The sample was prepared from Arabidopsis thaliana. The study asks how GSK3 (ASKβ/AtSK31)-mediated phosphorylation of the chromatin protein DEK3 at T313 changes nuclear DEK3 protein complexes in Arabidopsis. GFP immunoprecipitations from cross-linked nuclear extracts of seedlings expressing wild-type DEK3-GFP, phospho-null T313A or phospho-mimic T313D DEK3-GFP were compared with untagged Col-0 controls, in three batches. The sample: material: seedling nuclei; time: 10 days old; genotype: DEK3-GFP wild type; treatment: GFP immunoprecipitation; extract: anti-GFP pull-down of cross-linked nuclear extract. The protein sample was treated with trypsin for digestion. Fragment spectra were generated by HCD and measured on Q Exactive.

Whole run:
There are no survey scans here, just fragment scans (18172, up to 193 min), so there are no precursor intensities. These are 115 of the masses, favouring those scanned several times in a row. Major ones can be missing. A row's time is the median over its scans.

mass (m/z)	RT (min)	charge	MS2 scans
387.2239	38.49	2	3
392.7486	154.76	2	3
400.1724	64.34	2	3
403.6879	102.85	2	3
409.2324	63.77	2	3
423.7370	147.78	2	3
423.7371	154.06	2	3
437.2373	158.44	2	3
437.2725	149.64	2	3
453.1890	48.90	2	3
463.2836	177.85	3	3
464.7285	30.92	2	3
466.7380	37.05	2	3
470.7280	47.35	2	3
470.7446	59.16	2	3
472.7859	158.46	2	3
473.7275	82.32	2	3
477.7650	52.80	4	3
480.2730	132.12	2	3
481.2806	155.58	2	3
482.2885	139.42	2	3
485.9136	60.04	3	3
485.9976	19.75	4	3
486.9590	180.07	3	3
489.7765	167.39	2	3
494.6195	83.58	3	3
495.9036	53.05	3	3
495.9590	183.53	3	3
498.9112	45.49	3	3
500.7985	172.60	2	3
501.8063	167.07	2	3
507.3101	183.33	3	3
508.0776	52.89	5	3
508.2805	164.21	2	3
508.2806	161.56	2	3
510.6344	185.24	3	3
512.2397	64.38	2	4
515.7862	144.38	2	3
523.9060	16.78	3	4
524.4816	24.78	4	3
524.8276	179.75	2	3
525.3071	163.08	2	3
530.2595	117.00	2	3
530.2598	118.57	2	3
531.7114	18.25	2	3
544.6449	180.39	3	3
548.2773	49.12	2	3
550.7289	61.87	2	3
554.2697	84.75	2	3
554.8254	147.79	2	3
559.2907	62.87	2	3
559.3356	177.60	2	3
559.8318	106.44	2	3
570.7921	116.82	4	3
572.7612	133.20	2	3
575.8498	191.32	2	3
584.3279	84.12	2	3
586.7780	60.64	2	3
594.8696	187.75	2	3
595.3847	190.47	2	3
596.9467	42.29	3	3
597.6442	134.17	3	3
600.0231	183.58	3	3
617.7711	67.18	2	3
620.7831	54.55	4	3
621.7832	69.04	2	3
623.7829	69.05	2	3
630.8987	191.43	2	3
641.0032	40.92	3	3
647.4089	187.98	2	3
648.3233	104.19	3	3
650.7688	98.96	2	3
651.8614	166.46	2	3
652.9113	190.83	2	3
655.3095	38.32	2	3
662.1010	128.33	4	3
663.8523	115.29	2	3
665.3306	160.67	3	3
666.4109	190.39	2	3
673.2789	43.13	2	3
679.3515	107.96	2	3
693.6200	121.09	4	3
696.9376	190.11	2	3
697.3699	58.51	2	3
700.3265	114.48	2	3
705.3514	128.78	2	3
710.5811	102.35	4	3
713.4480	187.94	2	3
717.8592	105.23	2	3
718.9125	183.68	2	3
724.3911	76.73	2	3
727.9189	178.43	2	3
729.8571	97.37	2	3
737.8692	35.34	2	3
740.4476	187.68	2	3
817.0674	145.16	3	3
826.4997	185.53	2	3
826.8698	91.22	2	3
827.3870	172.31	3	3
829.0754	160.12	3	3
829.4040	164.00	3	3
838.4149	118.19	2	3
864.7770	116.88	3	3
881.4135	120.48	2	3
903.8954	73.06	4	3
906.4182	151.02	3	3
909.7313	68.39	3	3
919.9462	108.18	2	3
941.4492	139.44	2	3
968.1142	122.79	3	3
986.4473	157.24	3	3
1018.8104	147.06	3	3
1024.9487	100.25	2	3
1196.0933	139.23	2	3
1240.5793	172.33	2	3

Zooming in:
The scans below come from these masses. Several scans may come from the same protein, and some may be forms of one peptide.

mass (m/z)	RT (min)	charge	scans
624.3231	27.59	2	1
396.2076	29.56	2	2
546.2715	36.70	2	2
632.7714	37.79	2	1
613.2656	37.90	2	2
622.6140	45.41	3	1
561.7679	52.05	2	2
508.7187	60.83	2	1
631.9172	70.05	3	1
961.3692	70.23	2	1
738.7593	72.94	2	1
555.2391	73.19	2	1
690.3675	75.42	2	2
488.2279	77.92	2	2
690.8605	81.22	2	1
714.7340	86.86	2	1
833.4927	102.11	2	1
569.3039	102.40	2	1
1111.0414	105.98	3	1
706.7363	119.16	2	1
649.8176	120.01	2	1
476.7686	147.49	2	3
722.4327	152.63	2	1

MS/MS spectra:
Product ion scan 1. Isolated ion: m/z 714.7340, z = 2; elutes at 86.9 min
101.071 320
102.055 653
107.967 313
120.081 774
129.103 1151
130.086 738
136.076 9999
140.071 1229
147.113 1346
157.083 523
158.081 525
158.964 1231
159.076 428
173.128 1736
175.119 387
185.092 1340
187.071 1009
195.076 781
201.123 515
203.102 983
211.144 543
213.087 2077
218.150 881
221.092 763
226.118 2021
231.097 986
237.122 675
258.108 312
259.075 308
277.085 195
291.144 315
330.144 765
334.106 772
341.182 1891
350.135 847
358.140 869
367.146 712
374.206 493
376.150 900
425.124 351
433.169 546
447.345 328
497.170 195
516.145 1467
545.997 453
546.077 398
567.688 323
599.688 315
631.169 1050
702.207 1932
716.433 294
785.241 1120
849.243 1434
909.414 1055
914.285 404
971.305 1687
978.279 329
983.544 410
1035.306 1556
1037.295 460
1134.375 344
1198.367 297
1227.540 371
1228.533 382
Ranked matches:
1) ETYGEM[+15.9949]ADC[+45.9877]C[+45.9877]AK	90%
Explained peaks: 147.113 y1 | 218.150 y2 | 367.146 y3 | 516.145 y4 | 631.169 y5 | 702.207 y6 | 849.243 y7 | 425.124 y7^2 | 978.279 y8 | 1035.306 y9 | 1198.367 y10 | 599.688 y10^2 | 231.097 b2 | 129.103 y1-18 | 130.086 y1-17 | 201.123 y2-17 | 785.241 y7-64 | 914.285 y8-64 | 971.305 y9-64 | 1134.375 y10-64 | 567.688 y10-64^2 | 213.087 b2-18 | 376.150 b3-18 | 433.169 b4-18 | 102.055 a1 | 203.102 a2 | 159.076 internal GE-28 | 187.071 internal GE | 221.092 internal YG | 259.075 internal EM[+15.9949]-18 | 277.085 internal EM[+15.9949] | 334.106 internal GEM[+15.9949] | 350.135 internal YGE | 497.170 internal YGEM[+15.9949] | 136.076 immonium Y

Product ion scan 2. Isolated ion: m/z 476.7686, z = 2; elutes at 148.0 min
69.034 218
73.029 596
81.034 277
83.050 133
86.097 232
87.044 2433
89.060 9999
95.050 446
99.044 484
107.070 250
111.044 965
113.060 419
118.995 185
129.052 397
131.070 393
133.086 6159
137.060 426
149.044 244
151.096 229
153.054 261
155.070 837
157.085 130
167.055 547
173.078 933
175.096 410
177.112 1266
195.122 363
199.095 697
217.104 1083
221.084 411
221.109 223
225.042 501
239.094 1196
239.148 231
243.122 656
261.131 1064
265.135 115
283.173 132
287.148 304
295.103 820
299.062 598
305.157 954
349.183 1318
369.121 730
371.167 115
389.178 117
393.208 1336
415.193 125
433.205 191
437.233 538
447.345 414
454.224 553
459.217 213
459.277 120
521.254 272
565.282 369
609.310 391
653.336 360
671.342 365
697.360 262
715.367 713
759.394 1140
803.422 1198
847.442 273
Ranked matches: none found

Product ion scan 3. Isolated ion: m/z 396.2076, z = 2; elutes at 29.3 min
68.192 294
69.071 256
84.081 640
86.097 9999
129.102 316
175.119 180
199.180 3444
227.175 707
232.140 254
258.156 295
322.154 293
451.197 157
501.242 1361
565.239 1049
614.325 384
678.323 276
Ranked matches:
1) LIDSMGR	60%
2) LLGEM(+15.99)GR	30%
Source protein: Pentatricopeptide repeat-containing protein At4g16390, chloroplastic (P67, Q8GWE0), if the peptide is right
Explained peaks, assuming the first: 175.119 y1 | 232.140 y2 | 565.239 y5 | 678.323 y6 | 227.175 b2 | 199.180 a2 | 86.097 immonium L/I

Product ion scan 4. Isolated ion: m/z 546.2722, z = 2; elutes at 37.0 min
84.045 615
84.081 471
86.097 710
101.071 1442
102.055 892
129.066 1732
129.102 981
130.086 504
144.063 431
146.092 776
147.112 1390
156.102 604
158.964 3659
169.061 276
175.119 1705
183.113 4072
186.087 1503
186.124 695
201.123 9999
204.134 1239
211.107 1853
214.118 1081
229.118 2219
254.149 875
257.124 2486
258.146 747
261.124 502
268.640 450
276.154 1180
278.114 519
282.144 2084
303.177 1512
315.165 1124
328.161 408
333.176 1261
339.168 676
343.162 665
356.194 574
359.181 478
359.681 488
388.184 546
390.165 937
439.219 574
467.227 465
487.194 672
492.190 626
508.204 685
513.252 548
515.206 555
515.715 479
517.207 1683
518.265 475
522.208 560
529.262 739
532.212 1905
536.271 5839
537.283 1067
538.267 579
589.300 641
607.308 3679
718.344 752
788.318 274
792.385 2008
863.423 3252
Ranked matches:
1) EVAGQAPYEK	99%
Source protein: Large ribosomal subunit protein eL36x (RPL36C, Q9LZ57) (or a close relative)
Explained peaks: 147.112 y1 | 276.154 y2 | 439.219 y3 | 536.271 y4 | 607.308 y5 | 792.385 y7 | 863.423 y8 | 229.118 b2 | 129.102 y1-18 | 130.086 y1-17 | 258.146 y2-18 | 518.265 y4-18 | 589.300 y5-18 | 718.344 y6-17 | 359.181 y6-18^2 | 388.184 y7-17^2 | 211.107 b2-18 | 282.144 b3-18 | 339.168 b4-18 | 467.227 b5-18 | 102.055 a1 | 201.123 a2 | 129.066 internal AG | 186.087 internal GQ | 257.124 internal AGQ | 261.124 internal PY | 328.161 internal AGQA | 356.194 internal VAGQ | 390.165 internal PYE | 84.045 immonium E-18 | 84.081 immonium K-17 | 101.071 immonium Q

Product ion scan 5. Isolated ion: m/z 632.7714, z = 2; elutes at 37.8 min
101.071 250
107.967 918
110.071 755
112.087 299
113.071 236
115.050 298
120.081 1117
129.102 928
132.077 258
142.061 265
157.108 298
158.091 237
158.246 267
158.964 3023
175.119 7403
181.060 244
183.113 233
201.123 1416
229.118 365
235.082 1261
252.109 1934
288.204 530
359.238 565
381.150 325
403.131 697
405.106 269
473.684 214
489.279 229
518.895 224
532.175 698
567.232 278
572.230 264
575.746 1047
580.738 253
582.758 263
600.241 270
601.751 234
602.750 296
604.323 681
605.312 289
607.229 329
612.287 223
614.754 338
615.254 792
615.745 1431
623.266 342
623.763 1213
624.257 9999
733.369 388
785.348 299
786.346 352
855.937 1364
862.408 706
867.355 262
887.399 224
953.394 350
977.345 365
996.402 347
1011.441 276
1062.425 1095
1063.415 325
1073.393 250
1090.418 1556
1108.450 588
Ranked matches:
1) NHEEEMNALR with a sodium ion in place of a proton (+21.982 Da); the site is not settled	90%
Explained peaks: 175.119 y1 | 288.204 y2 | 359.238 y3 | 604.323 y5 | 733.369 y6 | 862.408 y7 | 575.746 y9^2 | 252.109 b2 | 403.131 b3 | 532.175 b4 | 977.345 b8 | 1090.418 b9 | 157.108 y1-18 | 158.091 y1-17 | 996.402 y8-17 | 567.232 y9-17^2 | 235.082 b2-17 | 1073.393 b9-17 | 1062.425 a9 | 623.763 parent-18^2 | 624.257 parent-17^2 | 110.071 immonium H | 112.087 immonium R-17

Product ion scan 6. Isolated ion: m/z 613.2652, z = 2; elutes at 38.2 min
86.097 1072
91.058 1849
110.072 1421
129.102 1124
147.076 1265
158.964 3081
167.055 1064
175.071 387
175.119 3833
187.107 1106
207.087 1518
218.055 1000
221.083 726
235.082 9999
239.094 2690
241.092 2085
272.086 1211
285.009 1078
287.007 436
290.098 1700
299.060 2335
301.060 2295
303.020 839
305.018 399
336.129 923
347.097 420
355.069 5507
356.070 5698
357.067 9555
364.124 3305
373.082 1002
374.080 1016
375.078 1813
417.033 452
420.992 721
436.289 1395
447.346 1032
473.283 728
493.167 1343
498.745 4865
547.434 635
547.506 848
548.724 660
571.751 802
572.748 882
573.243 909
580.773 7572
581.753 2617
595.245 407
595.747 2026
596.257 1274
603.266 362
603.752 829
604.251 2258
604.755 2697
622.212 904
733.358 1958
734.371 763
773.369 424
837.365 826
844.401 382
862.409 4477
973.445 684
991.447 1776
Compared with scan 5, the neutral mass is about 39.01 Da lighter. Recurring here: that scan's y1, y6 and y7. Shifted by that mass: scan 5's b3 to 364.124, b4 to 493.167.
Ranked matches:
1) N(-17.03)HEEEMNALR	75%
Explained peaks: 175.119 y1 | 473.283 y4 | 733.358 y6 | 862.409 y7 | 991.447 y8 | 235.082 b2 | 364.124 b3 | 493.167 b4 | 622.212 b5 | 844.401 y7-18 | 973.445 y8-18 | 218.055 b2-17 | 347.097 b3-17 | 207.087 a2 | 336.129 a3 | 604.755 parent-17^2 | 86.097 immonium L/I | 110.072 immonium H

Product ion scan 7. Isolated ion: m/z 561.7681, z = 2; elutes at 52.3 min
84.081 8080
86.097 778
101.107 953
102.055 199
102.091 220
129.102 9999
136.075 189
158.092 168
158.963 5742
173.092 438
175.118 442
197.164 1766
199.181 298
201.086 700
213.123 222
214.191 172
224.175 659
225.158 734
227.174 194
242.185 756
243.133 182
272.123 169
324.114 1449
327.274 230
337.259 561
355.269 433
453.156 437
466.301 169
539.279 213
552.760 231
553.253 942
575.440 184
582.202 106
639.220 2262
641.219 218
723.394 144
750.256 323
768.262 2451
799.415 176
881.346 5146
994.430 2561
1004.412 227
Ranked matches:
1) KLLEGEEC[+45.9877]R	90%
Explained peaks: 175.118 y1 | 324.114 y2 | 453.156 y3 | 582.202 y4 | 639.220 y5 | 768.262 y6 | 881.346 y7 | 994.430 y8 | 242.185 b2 | 355.269 b3 | 799.415 b7 | 158.092 y1-17 | 750.256 y6-18 | 224.175 b2-18 | 225.158 b2-17 | 337.259 b3-18 | 466.301 b4-18 | 101.107 a1 | 214.191 a2 | 327.274 a3 | 552.760 parent-18^2 | 553.253 parent-17^2 | 199.181 internal LL-28 | 227.174 internal LL | 243.133 internal LE | 84.081 immonium K-17 | 86.097 immonium L/I | 102.055 immonium E

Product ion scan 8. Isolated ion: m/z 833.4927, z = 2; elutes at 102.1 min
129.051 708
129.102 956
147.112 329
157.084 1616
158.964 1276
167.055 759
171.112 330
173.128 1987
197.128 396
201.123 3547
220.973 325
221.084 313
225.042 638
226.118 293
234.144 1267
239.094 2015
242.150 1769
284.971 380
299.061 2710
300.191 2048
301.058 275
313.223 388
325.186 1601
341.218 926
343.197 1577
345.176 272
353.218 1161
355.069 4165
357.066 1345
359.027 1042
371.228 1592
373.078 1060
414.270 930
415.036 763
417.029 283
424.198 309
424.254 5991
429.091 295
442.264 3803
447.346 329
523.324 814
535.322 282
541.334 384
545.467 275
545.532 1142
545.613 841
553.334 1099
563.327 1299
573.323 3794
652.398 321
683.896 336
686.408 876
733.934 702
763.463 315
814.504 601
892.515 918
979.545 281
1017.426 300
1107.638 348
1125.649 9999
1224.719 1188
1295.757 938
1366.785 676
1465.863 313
Ranked matches:
1) TVVAAVPVDKLPLESK	99%
Source protein: Large ribosomal subunit protein cL37 (PSRP5, Q9LER7)
Explained peaks: 147.112 y1 | 234.144 y2 | 573.323 y5 | 686.408 y6 | 814.504 y7 | 1125.649 y10 | 563.327 y10^2 | 1224.719 y11 | 1295.757 y12 | 1366.785 y13 | 683.896 y13^2 | 1465.863 y14 | 201.123 b2 | 300.191 b3 | 371.228 b4 | 442.264 b5 | 541.334 b6 | 652.398 b13^2 | 129.102 y1-18 | 345.176 y3-18 | 1107.638 y10-18 | 353.218 b4-18 | 424.254 b5-18 | 523.324 b6-18 | 173.128 a2 | 414.270 a5 | 171.112 internal VA | 197.128 internal VP | 242.150 internal VAA | 341.218 internal VVAA | 343.197 internal VDK | 553.334 internal PVDKL

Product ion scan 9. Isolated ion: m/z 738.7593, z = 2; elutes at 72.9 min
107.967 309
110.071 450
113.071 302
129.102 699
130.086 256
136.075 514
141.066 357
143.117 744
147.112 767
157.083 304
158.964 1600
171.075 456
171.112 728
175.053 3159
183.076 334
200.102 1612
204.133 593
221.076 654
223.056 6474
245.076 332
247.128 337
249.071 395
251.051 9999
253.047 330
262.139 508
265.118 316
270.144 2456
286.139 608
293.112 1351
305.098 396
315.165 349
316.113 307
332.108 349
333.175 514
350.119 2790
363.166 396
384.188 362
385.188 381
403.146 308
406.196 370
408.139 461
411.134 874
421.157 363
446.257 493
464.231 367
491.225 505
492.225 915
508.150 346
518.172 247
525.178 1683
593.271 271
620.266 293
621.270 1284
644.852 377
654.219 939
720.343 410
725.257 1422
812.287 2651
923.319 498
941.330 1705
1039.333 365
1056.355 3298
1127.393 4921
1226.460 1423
Ranked matches:
1) TC[+45.9877]VADESAENC[+45.9877]DK	90%
Explained peaks: 147.112 y1 | 262.139 y2 | 411.134 y3 | 525.178 y4 | 654.219 y5 | 725.257 y6 | 812.287 y7 | 941.330 y8 | 1056.355 y9 | 1127.393 y10 | 1226.460 y11 | 251.051 b2 | 350.119 b3 | 421.157 b4 | 129.102 y1-18 | 130.086 y1-17 | 508.150 y4-17 | 923.319 y8-18 | 1039.333 y9-17 | 332.108 b3-18 | 403.146 b4-18 | 518.172 b5-18 | 223.056 a2 | 143.117 internal VA-28 | 171.112 internal VA | 221.076 internal C[+45.9877]V-28 | 245.076 internal DE | 249.071 internal C[+45.9877]V | 286.139 internal VAD | 316.113 internal ADE

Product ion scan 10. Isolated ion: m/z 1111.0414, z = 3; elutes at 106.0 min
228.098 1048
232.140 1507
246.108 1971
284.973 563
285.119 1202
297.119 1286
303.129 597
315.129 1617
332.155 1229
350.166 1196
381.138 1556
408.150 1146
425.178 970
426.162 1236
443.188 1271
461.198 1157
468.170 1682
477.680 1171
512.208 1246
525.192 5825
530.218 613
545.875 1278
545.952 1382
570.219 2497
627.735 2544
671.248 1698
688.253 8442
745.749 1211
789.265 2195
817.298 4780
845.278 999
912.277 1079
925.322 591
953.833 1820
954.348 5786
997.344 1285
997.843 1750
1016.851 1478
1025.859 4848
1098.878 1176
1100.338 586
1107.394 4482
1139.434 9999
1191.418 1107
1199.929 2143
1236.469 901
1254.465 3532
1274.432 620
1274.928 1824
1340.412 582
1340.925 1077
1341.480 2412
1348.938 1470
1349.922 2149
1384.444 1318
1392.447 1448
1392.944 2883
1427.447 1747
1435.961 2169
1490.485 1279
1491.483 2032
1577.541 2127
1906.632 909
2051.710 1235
Ranked matches:
1) TGSSQSSC[+45.9877]C[+45.9877]GQYGSGGSQSC[+45.9877]SN[+0.9840]GQHEYGSC[+45.9877]GR	90%
Explained peaks: 232.140 y2 | 381.138 y3 | 468.170 y4 | 525.192 y5 | 688.253 y6 | 817.298 y7 | 954.348 y8 | 477.680 y8^2 | 1139.434 y10 | 570.219 y10^2 | 1254.465 y11 | 627.735 y11^2 | 1341.480 y12 | 671.248 y12^2 | 1490.485 y13 | 745.749 y13^2 | 1577.541 y14 | 789.265 y14^2 | 925.322 y17^2 | 953.833 y18^2 | 997.344 y19^2 | 1025.859 y20^2 | 1107.394 y21^2 | 1199.929 y23^2 | 1274.432 y24^2 | 1348.938 y25^2 | 1392.447 y26^2 | 1435.961 y27^2 | 246.108 b3 | 461.198 b5 | 1016.851 y20-18^2 | 1098.878 y21-17^2 | 1191.418 y23-17^2 | 1340.412 y25-17^2 | 1427.447 y27-17^2 | 1491.483 y28-17^2 | 228.098 b3-18 | 315.129 b4-18 | 443.188 b5-18 | 530.218 b6-18 | 1100.338 b11-18 | 285.119 internal SSQ-18 | 303.129 internal SSQ | 997.843 y19^2+i | 1274.928 y24^2+i | 1340.925 y25-17^2+i | 1392.944 y26^2+i

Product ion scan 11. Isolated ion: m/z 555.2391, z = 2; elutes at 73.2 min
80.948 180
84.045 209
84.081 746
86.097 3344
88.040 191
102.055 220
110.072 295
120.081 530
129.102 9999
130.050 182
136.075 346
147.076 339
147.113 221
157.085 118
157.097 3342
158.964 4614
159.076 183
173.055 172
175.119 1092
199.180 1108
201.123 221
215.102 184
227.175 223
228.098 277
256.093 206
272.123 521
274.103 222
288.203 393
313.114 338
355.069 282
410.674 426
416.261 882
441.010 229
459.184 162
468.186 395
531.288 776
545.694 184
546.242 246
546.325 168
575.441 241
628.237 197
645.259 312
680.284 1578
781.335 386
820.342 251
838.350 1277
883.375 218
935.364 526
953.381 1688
Ranked matches:
1) GVDGTC[+45.9877]DQIR	90%
Source protein: Cysteine proteinase RD21A (RD21A, P43297)
Explained peaks: 175.119 y1 | 288.203 y2 | 416.261 y3 | 531.288 y4 | 680.284 y5 | 781.335 y6 | 838.350 y7 | 953.381 y8 | 157.097 b2 | 272.123 b3 | 935.364 b9 | 820.342 y7-18 | 410.674 y7-18^2 | 468.186 y8-18^2 | 129.102 a2 | 159.076 internal GT | 173.055 internal DG | 215.102 internal VD | 256.093 internal DGT-18 | 274.103 internal DGT | 84.045 immonium Q-17 | 86.097 immonium L/I | 88.040 immonium D

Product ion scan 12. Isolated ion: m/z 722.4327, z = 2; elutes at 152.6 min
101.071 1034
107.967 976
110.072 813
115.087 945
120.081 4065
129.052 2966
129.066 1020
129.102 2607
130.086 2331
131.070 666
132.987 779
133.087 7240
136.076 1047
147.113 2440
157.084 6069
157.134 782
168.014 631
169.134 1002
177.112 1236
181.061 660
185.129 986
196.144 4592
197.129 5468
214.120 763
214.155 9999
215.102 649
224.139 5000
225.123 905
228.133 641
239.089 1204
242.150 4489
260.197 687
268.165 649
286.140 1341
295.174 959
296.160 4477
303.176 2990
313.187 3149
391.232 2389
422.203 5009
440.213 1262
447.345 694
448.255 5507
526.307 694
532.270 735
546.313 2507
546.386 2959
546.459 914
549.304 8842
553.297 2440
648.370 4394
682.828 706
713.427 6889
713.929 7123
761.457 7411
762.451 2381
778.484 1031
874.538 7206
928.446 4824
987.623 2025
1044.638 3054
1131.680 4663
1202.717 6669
Ranked matches:
1) QLASGLLLVTGPFK	99%
Source protein: Large ribosomal subunit protein eL6y (RPL6B, Q9C9C6) (or a close relative)
Explained peaks: 147.113 y1 | 391.232 y3 | 448.255 y4 | 549.304 y5 | 648.370 y6 | 761.457 y7 | 874.538 y8 | 987.623 y9 | 1044.638 y10 | 1131.680 y11 | 1202.717 y12 | 242.150 b2 | 313.187 b3 | 129.102 y1-18 | 130.086 y1-17 | 532.270 y5-17 | 224.139 b2-18 | 225.123 b2-17 | 295.174 b3-18 | 296.160 b3-17 | 440.213 b5-17 | 553.297 b6-17 | 778.484 b8-18 | 101.071 a1 | 214.155 a2 | 713.427 parent-18^2 | 157.134 internal LA-28 | 185.129 internal LA | 120.081 immonium F | 713.929 parent-18^2+i

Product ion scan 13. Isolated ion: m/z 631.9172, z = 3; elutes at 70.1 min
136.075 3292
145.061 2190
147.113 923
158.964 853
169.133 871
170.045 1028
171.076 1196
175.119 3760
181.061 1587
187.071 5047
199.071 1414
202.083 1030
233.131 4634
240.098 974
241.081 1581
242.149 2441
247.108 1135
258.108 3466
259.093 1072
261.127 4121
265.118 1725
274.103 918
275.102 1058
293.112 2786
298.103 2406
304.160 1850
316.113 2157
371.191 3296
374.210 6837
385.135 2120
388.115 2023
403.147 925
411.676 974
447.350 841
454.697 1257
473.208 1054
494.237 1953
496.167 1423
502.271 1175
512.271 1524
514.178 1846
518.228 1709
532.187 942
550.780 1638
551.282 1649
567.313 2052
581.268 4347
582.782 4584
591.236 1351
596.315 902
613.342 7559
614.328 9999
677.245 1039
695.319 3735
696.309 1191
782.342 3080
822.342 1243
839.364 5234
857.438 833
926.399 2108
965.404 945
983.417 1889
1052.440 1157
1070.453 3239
Ranked matches:
1) ESGEEYESGSGSNSW(+3.99)ER	90%
Explained peaks: 175.119 y1 | 304.160 y2 | 494.237 y3 | 581.268 y4 | 695.319 y5 | 782.342 y6 | 839.364 y7 | 926.399 y8 | 983.417 y9 | 1070.453 y10 | 274.103 b3 | 403.147 b4 | 532.187 b5 | 822.342 y7-17 | 411.676 y7-17^2 | 454.697 y8-18^2 | 965.404 y9-18 | 1052.440 y10-18 | 591.236 y11-18^2 | 199.071 b2-18 | 385.135 b4-18 | 514.178 b5-18 | 677.245 b6-18 | 202.083 internal GSG | 298.103 internal GEE-18 | 316.113 internal GEE | 136.075 immonium Y

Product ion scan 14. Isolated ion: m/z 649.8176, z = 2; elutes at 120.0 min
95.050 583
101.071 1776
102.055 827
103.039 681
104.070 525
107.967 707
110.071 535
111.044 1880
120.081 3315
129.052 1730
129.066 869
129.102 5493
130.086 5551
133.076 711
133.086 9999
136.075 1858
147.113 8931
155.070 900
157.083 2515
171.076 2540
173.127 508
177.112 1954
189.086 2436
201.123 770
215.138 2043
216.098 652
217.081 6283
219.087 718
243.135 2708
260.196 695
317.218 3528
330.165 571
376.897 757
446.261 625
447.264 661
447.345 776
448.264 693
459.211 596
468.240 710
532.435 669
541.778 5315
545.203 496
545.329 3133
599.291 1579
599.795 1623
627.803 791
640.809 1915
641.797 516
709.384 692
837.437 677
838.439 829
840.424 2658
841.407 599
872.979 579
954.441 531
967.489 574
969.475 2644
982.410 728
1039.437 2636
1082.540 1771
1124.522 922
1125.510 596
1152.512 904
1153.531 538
Ranked matches:
1) TDLEMQIEGLK with a sodium ion in place of a proton (+21.982 Da); the site is not settled	90%
Explained peaks: 147.113 y1 | 260.196 y2 | 317.218 y3 | 468.240 y4 | 709.384 y6 | 840.424 y7 | 969.475 y8 | 1082.540 y9 | 541.778 y9^2 | 599.291 y10^2 | 217.081 b2 | 330.165 b3 | 459.211 b4 | 982.410 b8 | 1039.437 b9 | 1152.512 b10 | 129.102 y1-18 | 130.086 y1-17 | 189.086 a2 | 1124.522 a10 | 640.809 parent-18^2 | 215.138 internal LE-28 | 243.135 internal LE | 101.071 immonium Q | 102.055 immonium E | 599.795 y10^2+i

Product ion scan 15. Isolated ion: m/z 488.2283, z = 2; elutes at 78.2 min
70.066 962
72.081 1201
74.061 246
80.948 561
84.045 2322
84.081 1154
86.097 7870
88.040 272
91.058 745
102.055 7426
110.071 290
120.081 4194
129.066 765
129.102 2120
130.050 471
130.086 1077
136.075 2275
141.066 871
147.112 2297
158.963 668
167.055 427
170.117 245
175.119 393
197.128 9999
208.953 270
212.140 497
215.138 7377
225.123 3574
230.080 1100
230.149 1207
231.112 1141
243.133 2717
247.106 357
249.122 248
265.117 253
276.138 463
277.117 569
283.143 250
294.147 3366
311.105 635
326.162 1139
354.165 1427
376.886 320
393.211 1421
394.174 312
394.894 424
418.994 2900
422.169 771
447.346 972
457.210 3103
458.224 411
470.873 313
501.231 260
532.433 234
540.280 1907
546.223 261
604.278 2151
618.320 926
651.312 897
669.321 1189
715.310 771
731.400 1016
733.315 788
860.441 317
Ranked matches:
1) ELEFYM(+15.99)K	99%
Source protein: Small ribosomal subunit protein eS8z (RPS8A, Q93VG5) (or a close relative)
Explained peaks: 147.112 y1 | 294.147 y2 | 457.210 y3 | 604.278 y4 | 733.315 y5 | 243.133 b2 | 129.102 y1-18 | 130.086 y1-17 | 230.149 y2-64 | 276.138 y2-18 | 393.211 y3-64 | 540.280 y4-64 | 669.321 y5-64 | 715.310 y5-18 | 225.123 b2-18 | 354.165 b3-18 | 501.231 b4-18 | 102.055 a1 | 215.138 a2 | 249.122 internal EF-28 | 277.117 internal EF | 311.105 internal YM(+15.99) | 84.045 immonium E-18 | 84.081 immonium K-17 | 86.097 immonium L/I | 120.081 immonium F | 136.075 immonium Y

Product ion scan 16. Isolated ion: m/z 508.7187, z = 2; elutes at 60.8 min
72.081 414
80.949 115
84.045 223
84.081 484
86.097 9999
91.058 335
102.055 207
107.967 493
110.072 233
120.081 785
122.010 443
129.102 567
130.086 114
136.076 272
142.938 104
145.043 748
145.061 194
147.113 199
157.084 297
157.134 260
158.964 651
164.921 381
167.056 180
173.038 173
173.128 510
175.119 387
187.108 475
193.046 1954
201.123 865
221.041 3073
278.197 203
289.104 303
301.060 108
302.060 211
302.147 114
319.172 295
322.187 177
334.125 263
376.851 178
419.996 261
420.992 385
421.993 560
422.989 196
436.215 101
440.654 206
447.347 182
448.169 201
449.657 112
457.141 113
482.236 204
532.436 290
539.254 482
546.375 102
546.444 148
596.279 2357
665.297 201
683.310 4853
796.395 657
Ranked matches:
1) C[+45.9877]AISGGYGSR	90%
Explained peaks: 175.119 y1 | 319.172 y3 | 482.236 y4 | 539.254 y5 | 596.279 y6 | 683.310 y7 | 796.395 y8 | 221.041 b2 | 334.125 b3 | 302.147 y3-17 | 665.297 y7-18 | 122.010 a1 | 193.046 a2 | 145.061 internal SG | 173.128 internal IS-28 | 201.123 internal IS | 86.097 immonium L/I | 136.076 immonium Y

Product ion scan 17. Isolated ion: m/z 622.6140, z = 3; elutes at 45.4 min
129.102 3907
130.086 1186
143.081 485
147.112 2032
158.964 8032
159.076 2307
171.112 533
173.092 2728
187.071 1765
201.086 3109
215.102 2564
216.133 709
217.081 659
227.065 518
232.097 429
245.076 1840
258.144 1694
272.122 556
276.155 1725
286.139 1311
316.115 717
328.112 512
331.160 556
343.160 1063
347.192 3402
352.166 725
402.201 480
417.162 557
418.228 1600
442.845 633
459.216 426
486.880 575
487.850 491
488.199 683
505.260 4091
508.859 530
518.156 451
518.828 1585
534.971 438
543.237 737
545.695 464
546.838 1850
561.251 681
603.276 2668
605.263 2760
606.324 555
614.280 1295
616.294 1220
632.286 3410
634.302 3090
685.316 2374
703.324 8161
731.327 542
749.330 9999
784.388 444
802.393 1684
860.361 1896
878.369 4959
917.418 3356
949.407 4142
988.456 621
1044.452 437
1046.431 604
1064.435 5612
Ranked matches:
1) SKDTEAAVDAEDESAAEK	99%
Source protein: H/ACA ribonucleoprotein complex subunit 4 (CBF5, Q9LD90)
Explained peaks: 147.112 y1 | 276.155 y2 | 347.192 y3 | 418.228 y4 | 505.260 y5 | 634.302 y6 | 749.330 y7 | 878.369 y8 | 949.407 y9 | 1064.435 y10 | 216.133 b2 | 331.160 b3 | 561.251 b5 | 632.286 b6 | 703.324 b7 | 352.166 b7^2 | 802.393 b8 | 917.418 b9 | 459.216 b9^2 | 988.456 b10 | 860.361 b17^2 | 129.102 y1-18 | 130.086 y1-17 | 258.144 y2-18 | 616.294 y6-18 | 1046.431 y10-18 | 543.237 b5-18 | 272.122 b5-18^2 | 614.280 b6-18 | 685.316 b7-18 | 343.160 b7-18^2 | 784.388 b8-18 | 143.081 internal AA | 159.076 internal SA | 171.112 internal AV | 173.092 internal EA-28 | 187.071 internal DA | 201.086 internal EA | 215.102 internal VD | 217.081 internal DT | 227.065 internal ED-18 | 245.076 internal ED | 286.139 internal AVD | 316.115 internal DAE | 417.162 internal DTEA

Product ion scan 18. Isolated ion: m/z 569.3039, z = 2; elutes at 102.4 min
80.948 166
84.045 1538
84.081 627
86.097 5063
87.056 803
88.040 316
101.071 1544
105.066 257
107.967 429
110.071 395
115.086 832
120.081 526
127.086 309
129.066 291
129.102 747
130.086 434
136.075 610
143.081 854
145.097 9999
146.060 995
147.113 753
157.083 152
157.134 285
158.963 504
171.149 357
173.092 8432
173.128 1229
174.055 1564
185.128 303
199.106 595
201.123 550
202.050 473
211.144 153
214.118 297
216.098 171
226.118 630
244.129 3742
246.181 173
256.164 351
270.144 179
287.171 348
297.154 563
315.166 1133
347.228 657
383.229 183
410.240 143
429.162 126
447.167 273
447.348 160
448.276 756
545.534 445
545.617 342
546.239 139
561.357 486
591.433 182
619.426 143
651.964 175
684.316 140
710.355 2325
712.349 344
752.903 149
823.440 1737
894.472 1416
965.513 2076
Ranked matches:
1) TAAALC[+45.9877]LTTVK	90%
Source protein: Large ribosomal subunit protein eL8y (RPL7AB, Q9LZH9)
Explained peaks: 147.113 y1 | 246.181 y2 | 347.228 y3 | 448.276 y4 | 561.357 y5 | 710.355 y6 | 823.440 y7 | 894.472 y8 | 965.513 y9 | 173.092 b2 | 244.129 b3 | 315.166 b4 | 129.102 y1-18 | 130.086 y1-17 | 226.118 b3-18 | 297.154 b4-18 | 410.240 b5-18 | 145.097 a2 | 287.171 a4 | 115.086 internal AA-28 | 143.081 internal AA | 157.134 internal AL-28 | 173.128 internal TV-28 | 185.128 internal AL | 201.123 internal TV | 214.118 internal AAA | 256.164 internal AAL | 84.081 immonium K-17 | 86.097 immonium L/I

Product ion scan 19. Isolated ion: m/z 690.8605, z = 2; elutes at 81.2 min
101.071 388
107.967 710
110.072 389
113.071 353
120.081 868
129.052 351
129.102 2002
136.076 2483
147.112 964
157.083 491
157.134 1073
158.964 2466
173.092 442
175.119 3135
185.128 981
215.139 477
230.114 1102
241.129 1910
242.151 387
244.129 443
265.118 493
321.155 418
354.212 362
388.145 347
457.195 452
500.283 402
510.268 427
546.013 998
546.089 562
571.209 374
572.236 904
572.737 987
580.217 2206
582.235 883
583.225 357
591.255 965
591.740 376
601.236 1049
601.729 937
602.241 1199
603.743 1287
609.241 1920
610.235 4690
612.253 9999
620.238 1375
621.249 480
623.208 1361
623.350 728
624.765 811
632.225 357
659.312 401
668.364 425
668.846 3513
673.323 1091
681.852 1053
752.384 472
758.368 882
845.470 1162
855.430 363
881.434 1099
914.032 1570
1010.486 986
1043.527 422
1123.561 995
Ranked matches:
1) TRLEQ(+0.98)EIATYR	99%
Explained peaks: 175.119 y1 | 510.268 y4 | 623.350 y5 | 881.434 y7 | 1010.486 y8 | 1123.561 y9 | 500.283 b4 | 758.368 b6 | 1043.527 b9 | 321.155 y2-17 | 241.129 b2-17 | 354.212 b3-17 | 681.852 parent-18^2 | 136.076 immonium Y

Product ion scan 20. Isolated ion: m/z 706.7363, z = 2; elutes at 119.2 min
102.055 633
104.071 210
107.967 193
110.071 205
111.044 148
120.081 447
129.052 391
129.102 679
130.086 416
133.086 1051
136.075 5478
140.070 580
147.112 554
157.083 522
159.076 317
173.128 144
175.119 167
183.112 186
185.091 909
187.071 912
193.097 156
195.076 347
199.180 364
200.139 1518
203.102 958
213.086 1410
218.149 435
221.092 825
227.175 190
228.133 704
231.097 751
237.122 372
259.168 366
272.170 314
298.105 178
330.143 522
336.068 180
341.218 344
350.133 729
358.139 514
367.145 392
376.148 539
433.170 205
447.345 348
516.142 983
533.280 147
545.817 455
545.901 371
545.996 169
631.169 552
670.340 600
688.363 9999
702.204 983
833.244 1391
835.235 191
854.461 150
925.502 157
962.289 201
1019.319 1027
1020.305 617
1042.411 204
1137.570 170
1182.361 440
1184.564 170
Relative to scan 1, this peptide measures about 16.00 Da lighter. Recurring here: that scan's b2, y1, y2, y3, y4, y5 and y6. Shifted by that mass: that scan's y7 to 833.244, y8 to 962.289, y10 to 1182.361.
Ranked matches:
1) ETYGEMADC[+45.9877]C[+45.9877]AK	90%
Explained peaks: 147.112 y1 | 218.149 y2 | 367.145 y3 | 516.142 y4 | 631.169 y5 | 702.204 y6 | 833.244 y7 | 962.289 y8 | 1182.361 y10 | 231.097 b2 | 129.102 y1-18 | 130.086 y1-17 | 200.139 y2-18 | 213.086 b2-18 | 376.148 b3-18 | 433.170 b4-18 | 102.055 a1 | 203.102 a2 | 336.068 internal ADC[+45.9877] | 350.133 internal YGE | 136.075 immonium Y

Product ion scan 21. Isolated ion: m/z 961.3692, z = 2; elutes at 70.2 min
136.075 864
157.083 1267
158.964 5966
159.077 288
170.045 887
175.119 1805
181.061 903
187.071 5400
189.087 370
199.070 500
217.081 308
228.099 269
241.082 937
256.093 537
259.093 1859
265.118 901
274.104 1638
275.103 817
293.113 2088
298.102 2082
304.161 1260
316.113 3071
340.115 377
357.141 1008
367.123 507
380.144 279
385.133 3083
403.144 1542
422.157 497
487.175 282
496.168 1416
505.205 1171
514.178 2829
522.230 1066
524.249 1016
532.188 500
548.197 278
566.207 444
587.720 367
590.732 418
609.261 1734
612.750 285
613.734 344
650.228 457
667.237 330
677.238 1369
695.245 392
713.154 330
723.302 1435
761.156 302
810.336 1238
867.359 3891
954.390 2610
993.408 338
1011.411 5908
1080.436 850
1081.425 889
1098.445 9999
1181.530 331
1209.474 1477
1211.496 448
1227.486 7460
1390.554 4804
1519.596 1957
Compared with scan 13, this peptide measures about 27.99 Da heavier. Recurring here: that scan's b3, b4, b5, y1 and y2. Moved by the same mass: that scan's y3 to 522.230, y4 to 609.261, y5 to 723.302, y6 to 810.336, y7 to 867.359.
Ranked matches:
1) ESGEEYESGSGSNSW(+31.99)ER	90%
Explained peaks: 175.119 y1 | 304.161 y2 | 522.230 y3 | 609.261 y4 | 723.302 y5 | 810.336 y6 | 867.359 y7 | 954.390 y8 | 1011.411 y9 | 1098.445 y10 | 1227.486 y11 | 1390.554 y12 | 1519.596 y13 | 217.081 b2 | 274.104 b3 | 403.144 b4 | 532.188 b5 | 695.245 b6 | 505.205 y3-17 | 993.408 y9-18 | 1080.436 y10-18 | 1081.425 y10-17 | 1209.474 y11-18 | 199.070 b2-18 | 256.093 b3-18 | 385.133 b4-18 | 514.178 b5-18 | 677.238 b6-18 | 189.087 a2 | 159.077 internal GE-28 | 187.071 internal GE | 241.082 internal EE-18 | 259.093 internal EE | 265.118 internal EY-28 | 275.103 internal EY-18 | 293.113 internal EY | 298.102 internal GEE-18 | 316.113 internal GEE | 380.144 internal YES | 422.157 internal EEY | 136.075 immonium Y

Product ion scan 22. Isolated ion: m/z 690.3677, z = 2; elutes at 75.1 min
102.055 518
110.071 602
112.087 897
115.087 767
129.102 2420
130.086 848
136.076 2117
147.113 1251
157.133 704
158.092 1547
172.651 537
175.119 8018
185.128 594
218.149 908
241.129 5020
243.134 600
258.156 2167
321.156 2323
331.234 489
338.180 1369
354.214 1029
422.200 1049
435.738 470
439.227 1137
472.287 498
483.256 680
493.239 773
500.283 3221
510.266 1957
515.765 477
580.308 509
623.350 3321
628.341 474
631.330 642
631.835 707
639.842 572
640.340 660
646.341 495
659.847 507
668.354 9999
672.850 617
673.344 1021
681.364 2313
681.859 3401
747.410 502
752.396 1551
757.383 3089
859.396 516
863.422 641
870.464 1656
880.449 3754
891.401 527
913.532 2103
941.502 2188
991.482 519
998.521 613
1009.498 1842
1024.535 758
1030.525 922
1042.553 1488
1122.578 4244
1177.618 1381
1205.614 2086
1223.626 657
Compared with scan 19, the neutral mass is about 0.99 Da lighter. Shared peaks include that scan's b4, y1, y4 and y5. Moved by the same mass: scan 19's b6 to 757.383, b9 to 1042.553, y7 to 880.449, y8 to 1009.498, y9 to 1122.578.
Ranked matches:
1) TRLEQEIATYR	99%
Explained peaks: 175.119 y1 | 338.180 y2 | 439.227 y3 | 510.266 y4 | 623.350 y5 | 752.396 y6 | 880.449 y7 | 1009.498 y8 | 1122.578 y9 | 639.842 y10^2 | 258.156 b2 | 500.283 b4 | 628.341 b5 | 757.383 b6 | 870.464 b7 | 435.738 b7^2 | 941.502 b8 | 1042.553 b9 | 1205.614 b10 | 158.092 y1-17 | 321.156 y2-17 | 422.200 y3-17 | 493.239 y4-17 | 863.422 y7-17 | 991.482 y8-18 | 631.330 y10-17^2 | 241.129 b2-17 | 354.214 b3-17 | 483.256 b4-17 | 1024.535 b9-18 | 472.287 a4 | 1177.618 a10 | 681.364 parent-18^2 | 681.859 parent-17^2 | 157.133 internal IA-28 | 185.128 internal IA | 243.134 internal LE | 102.055 immonium E | 112.087 immonium R-17 | 136.076 immonium Y | 631.835 y10-17^2+i | 640.340 y10^2+i

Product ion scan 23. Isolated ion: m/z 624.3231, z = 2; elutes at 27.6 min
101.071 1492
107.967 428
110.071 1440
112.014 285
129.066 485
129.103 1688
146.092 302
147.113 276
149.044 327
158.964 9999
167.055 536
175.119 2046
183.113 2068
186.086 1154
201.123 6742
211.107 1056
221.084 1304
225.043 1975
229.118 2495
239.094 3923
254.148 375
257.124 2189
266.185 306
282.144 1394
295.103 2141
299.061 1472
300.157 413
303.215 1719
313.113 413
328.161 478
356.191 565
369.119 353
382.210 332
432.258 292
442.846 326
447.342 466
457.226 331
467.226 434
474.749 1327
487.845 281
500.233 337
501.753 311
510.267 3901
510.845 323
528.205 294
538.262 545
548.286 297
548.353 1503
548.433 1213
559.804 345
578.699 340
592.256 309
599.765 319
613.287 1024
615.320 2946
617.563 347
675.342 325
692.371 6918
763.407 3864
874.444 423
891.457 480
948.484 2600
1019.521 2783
Against scan 4, this peptide measures about 156.10 Da heavier. Shared peaks include that scan's b2. Shifted by that mass: that scan's y1 to 303.215 (y2 here), y2 to 432.258 (y3 here), y4 to 692.371 (y5 here), y5 to 763.407 (y6 here), y7 to 948.484 (y8 here).
Ranked matches:
1) EVAGQAPYEKR	99%
Source protein: Large ribosomal subunit protein eL36x (RPL36C, Q9LZ57) (or a close relative)
Explained peaks: 175.119 y1 | 303.215 y2 | 432.258 y3 | 692.371 y5 | 763.407 y6 | 382.210 y6^2 | 891.457 y7 | 948.484 y8 | 474.749 y8^2 | 1019.521 y9 | 510.267 y9^2 | 559.804 y10^2 | 229.118 b2 | 300.157 b3 | 675.342 y5-17 | 874.444 y7-17 | 501.753 y9-17^2 | 211.107 b2-18 | 282.144 b3-18 | 467.226 b5-18 | 538.262 b6-18 | 201.123 a2 | 615.320 parent-18^2 | 129.066 internal AG | 186.086 internal GQ | 257.124 internal AGQ | 328.161 internal AGQA | 356.191 internal VAGQ | 101.071 immonium Q

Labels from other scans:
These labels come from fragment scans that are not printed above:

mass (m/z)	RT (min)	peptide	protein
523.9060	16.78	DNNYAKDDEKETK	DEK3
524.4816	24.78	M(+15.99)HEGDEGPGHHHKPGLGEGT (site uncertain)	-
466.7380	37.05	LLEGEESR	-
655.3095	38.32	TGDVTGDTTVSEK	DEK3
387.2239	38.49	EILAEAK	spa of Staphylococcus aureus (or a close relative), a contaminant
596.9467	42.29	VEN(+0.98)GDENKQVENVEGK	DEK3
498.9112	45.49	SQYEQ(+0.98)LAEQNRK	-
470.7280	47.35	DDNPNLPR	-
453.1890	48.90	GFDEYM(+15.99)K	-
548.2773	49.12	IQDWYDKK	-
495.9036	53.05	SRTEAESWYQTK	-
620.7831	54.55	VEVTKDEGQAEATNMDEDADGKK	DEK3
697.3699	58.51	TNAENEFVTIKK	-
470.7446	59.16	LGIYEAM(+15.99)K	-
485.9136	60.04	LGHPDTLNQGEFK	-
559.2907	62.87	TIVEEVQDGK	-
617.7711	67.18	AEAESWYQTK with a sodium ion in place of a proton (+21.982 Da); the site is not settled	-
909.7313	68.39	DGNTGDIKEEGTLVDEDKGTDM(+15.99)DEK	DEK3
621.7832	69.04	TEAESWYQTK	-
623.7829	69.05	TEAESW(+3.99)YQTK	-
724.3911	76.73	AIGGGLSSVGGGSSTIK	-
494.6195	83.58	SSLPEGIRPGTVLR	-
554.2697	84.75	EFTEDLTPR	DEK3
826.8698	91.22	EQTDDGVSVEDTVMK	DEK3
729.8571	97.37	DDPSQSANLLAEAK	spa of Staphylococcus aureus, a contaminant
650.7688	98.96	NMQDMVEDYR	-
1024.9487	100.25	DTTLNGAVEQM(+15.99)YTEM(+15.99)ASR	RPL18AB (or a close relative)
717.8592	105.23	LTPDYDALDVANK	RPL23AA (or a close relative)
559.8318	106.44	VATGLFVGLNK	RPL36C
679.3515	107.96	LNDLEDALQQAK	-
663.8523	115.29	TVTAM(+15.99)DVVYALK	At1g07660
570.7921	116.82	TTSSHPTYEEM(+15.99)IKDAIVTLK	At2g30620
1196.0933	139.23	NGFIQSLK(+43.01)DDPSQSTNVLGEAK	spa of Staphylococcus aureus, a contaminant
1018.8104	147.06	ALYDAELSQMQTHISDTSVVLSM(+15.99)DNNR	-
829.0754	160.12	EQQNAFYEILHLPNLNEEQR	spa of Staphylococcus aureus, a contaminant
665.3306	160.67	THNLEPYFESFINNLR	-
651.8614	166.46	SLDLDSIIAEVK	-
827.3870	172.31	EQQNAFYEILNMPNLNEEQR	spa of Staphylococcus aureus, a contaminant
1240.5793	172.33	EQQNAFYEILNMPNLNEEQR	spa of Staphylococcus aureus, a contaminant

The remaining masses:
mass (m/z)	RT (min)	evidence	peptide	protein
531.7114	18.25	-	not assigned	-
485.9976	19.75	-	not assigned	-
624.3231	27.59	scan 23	EVAGQAPYEKR	RPL36C (or a close relative)
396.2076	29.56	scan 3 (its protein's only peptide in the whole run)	LIDSMGR (uncertain)	P67, if the peptide is right (rests on one peptide)
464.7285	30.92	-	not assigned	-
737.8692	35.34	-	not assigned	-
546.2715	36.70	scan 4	EVAGQAPYEK	RPL36C (or a close relative)
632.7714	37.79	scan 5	NHEEEMNALR and a sodium ion in place of a proton (+21.982 Da), position not fixed by the fragments	-
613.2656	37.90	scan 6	N(-17.03)HEEEMNALR (uncertain)	-
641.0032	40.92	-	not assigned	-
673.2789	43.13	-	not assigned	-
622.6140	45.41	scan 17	SKDTEAAVDAEDESAAEK	CBF5
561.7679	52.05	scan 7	KLLEGEEC[+45.9877]R	-
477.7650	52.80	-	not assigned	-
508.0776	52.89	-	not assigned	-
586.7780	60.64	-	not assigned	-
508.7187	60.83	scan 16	C[+45.9877]AISGGYGSR	-
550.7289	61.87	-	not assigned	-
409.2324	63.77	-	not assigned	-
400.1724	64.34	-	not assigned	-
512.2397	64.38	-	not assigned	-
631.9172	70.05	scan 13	ESGEEYESGSGSNSW(+3.99)ER	-
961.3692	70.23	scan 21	ESGEEYESGSGSNSW(+31.99)ER	-
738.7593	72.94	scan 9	TC[+45.9877]VADESAENC[+45.9877]DK	-
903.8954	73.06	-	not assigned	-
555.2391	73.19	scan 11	GVDGTC[+45.9877]DQIR	RD21A
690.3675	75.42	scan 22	TRLEQEIATYR	-
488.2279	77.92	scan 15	ELEFYM(+15.99)K	RPS8A (or a close relative)
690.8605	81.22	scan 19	TRLEQ(+0.98)EIATYR	-
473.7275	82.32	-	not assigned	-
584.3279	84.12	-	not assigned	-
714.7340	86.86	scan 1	ETYGEM[+15.9949]ADC[+45.9877]C[+45.9877]AK	-
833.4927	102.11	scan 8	TVVAAVPVDKLPLESK	PSRP5
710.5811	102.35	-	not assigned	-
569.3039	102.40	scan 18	TAAALC[+45.9877]LTTVK	RPL7AB
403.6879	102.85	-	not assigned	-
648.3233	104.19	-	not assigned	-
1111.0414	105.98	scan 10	TGSSQSSC[+45.9877]C[+45.9877]GQYGSGGSQSC[+45.9877]SN[+0.9840]GQHEYGSC[+45.9877]GR	-
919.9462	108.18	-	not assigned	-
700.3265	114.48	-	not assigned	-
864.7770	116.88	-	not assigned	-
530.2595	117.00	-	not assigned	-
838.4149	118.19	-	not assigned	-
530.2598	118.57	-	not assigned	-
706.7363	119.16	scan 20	ETYGEMADC[+45.9877]C[+45.9877]AK	-
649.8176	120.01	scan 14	TDLEMQIEGLK + a sodium ion in place of a proton (+21.982 Da) (site open)	-
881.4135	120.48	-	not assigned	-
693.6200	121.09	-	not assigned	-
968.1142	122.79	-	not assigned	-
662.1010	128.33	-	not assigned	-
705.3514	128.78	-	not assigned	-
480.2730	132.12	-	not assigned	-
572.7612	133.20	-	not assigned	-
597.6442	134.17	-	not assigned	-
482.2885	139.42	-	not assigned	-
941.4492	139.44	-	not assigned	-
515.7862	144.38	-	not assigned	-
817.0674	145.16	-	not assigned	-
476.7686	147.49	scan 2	not assigned	-
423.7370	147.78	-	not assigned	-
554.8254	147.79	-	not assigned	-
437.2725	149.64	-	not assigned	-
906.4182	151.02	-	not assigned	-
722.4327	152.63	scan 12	QLASGLLLVTGPFK	RPL6B (or a close relative)
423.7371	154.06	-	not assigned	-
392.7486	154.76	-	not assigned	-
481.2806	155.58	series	probably a PEG-type polymer or detergent, in a series 44.026 Da apart in neutral mass	-
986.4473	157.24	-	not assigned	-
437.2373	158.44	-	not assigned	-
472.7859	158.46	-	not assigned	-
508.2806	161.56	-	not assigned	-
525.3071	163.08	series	probably a PEG-type polymer or detergent, in a series 44.026 Da apart in neutral mass	-
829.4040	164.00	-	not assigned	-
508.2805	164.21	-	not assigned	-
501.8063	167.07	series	probably a PEG-type polymer or detergent, in a series 44.026 Da apart in neutral mass	-
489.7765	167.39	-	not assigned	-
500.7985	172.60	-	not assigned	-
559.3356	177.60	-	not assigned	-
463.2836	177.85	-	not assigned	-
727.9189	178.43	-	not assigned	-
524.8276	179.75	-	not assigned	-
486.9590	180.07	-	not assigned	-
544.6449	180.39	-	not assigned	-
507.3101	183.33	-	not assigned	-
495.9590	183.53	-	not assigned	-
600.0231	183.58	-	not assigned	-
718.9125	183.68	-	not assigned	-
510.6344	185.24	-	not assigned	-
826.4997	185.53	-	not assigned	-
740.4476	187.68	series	probably a PEG-type polymer or detergent, in a series 44.026 Da apart in neutral mass	-
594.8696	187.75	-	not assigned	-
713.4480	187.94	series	probably a PEG-type polymer or detergent, in a series 44.026 Da apart in neutral mass	-
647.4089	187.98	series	probably a PEG-type polymer or detergent, in a series 44.026 Da apart in neutral mass	-
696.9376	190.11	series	probably a PEG-type polymer or detergent, in a series 44.026 Da apart in neutral mass	-
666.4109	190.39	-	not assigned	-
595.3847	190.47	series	probably a PEG-type polymer or detergent, in a series 44.026 Da apart in neutral mass	-
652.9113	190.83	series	probably a PEG-type polymer or detergent, in a series 44.026 Da apart in neutral mass	-
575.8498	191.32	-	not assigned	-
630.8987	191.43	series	probably a PEG-type polymer or detergent, in a series 44.026 Da apart in neutral mass	-

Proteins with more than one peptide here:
- Scans 4 and 23: 2 peptides of Large ribosomal subunit protein eL36x (RPL36C, Q9LZ57). These scans cover residues 45-55 of its 108 residues. Each could also come from a close relative.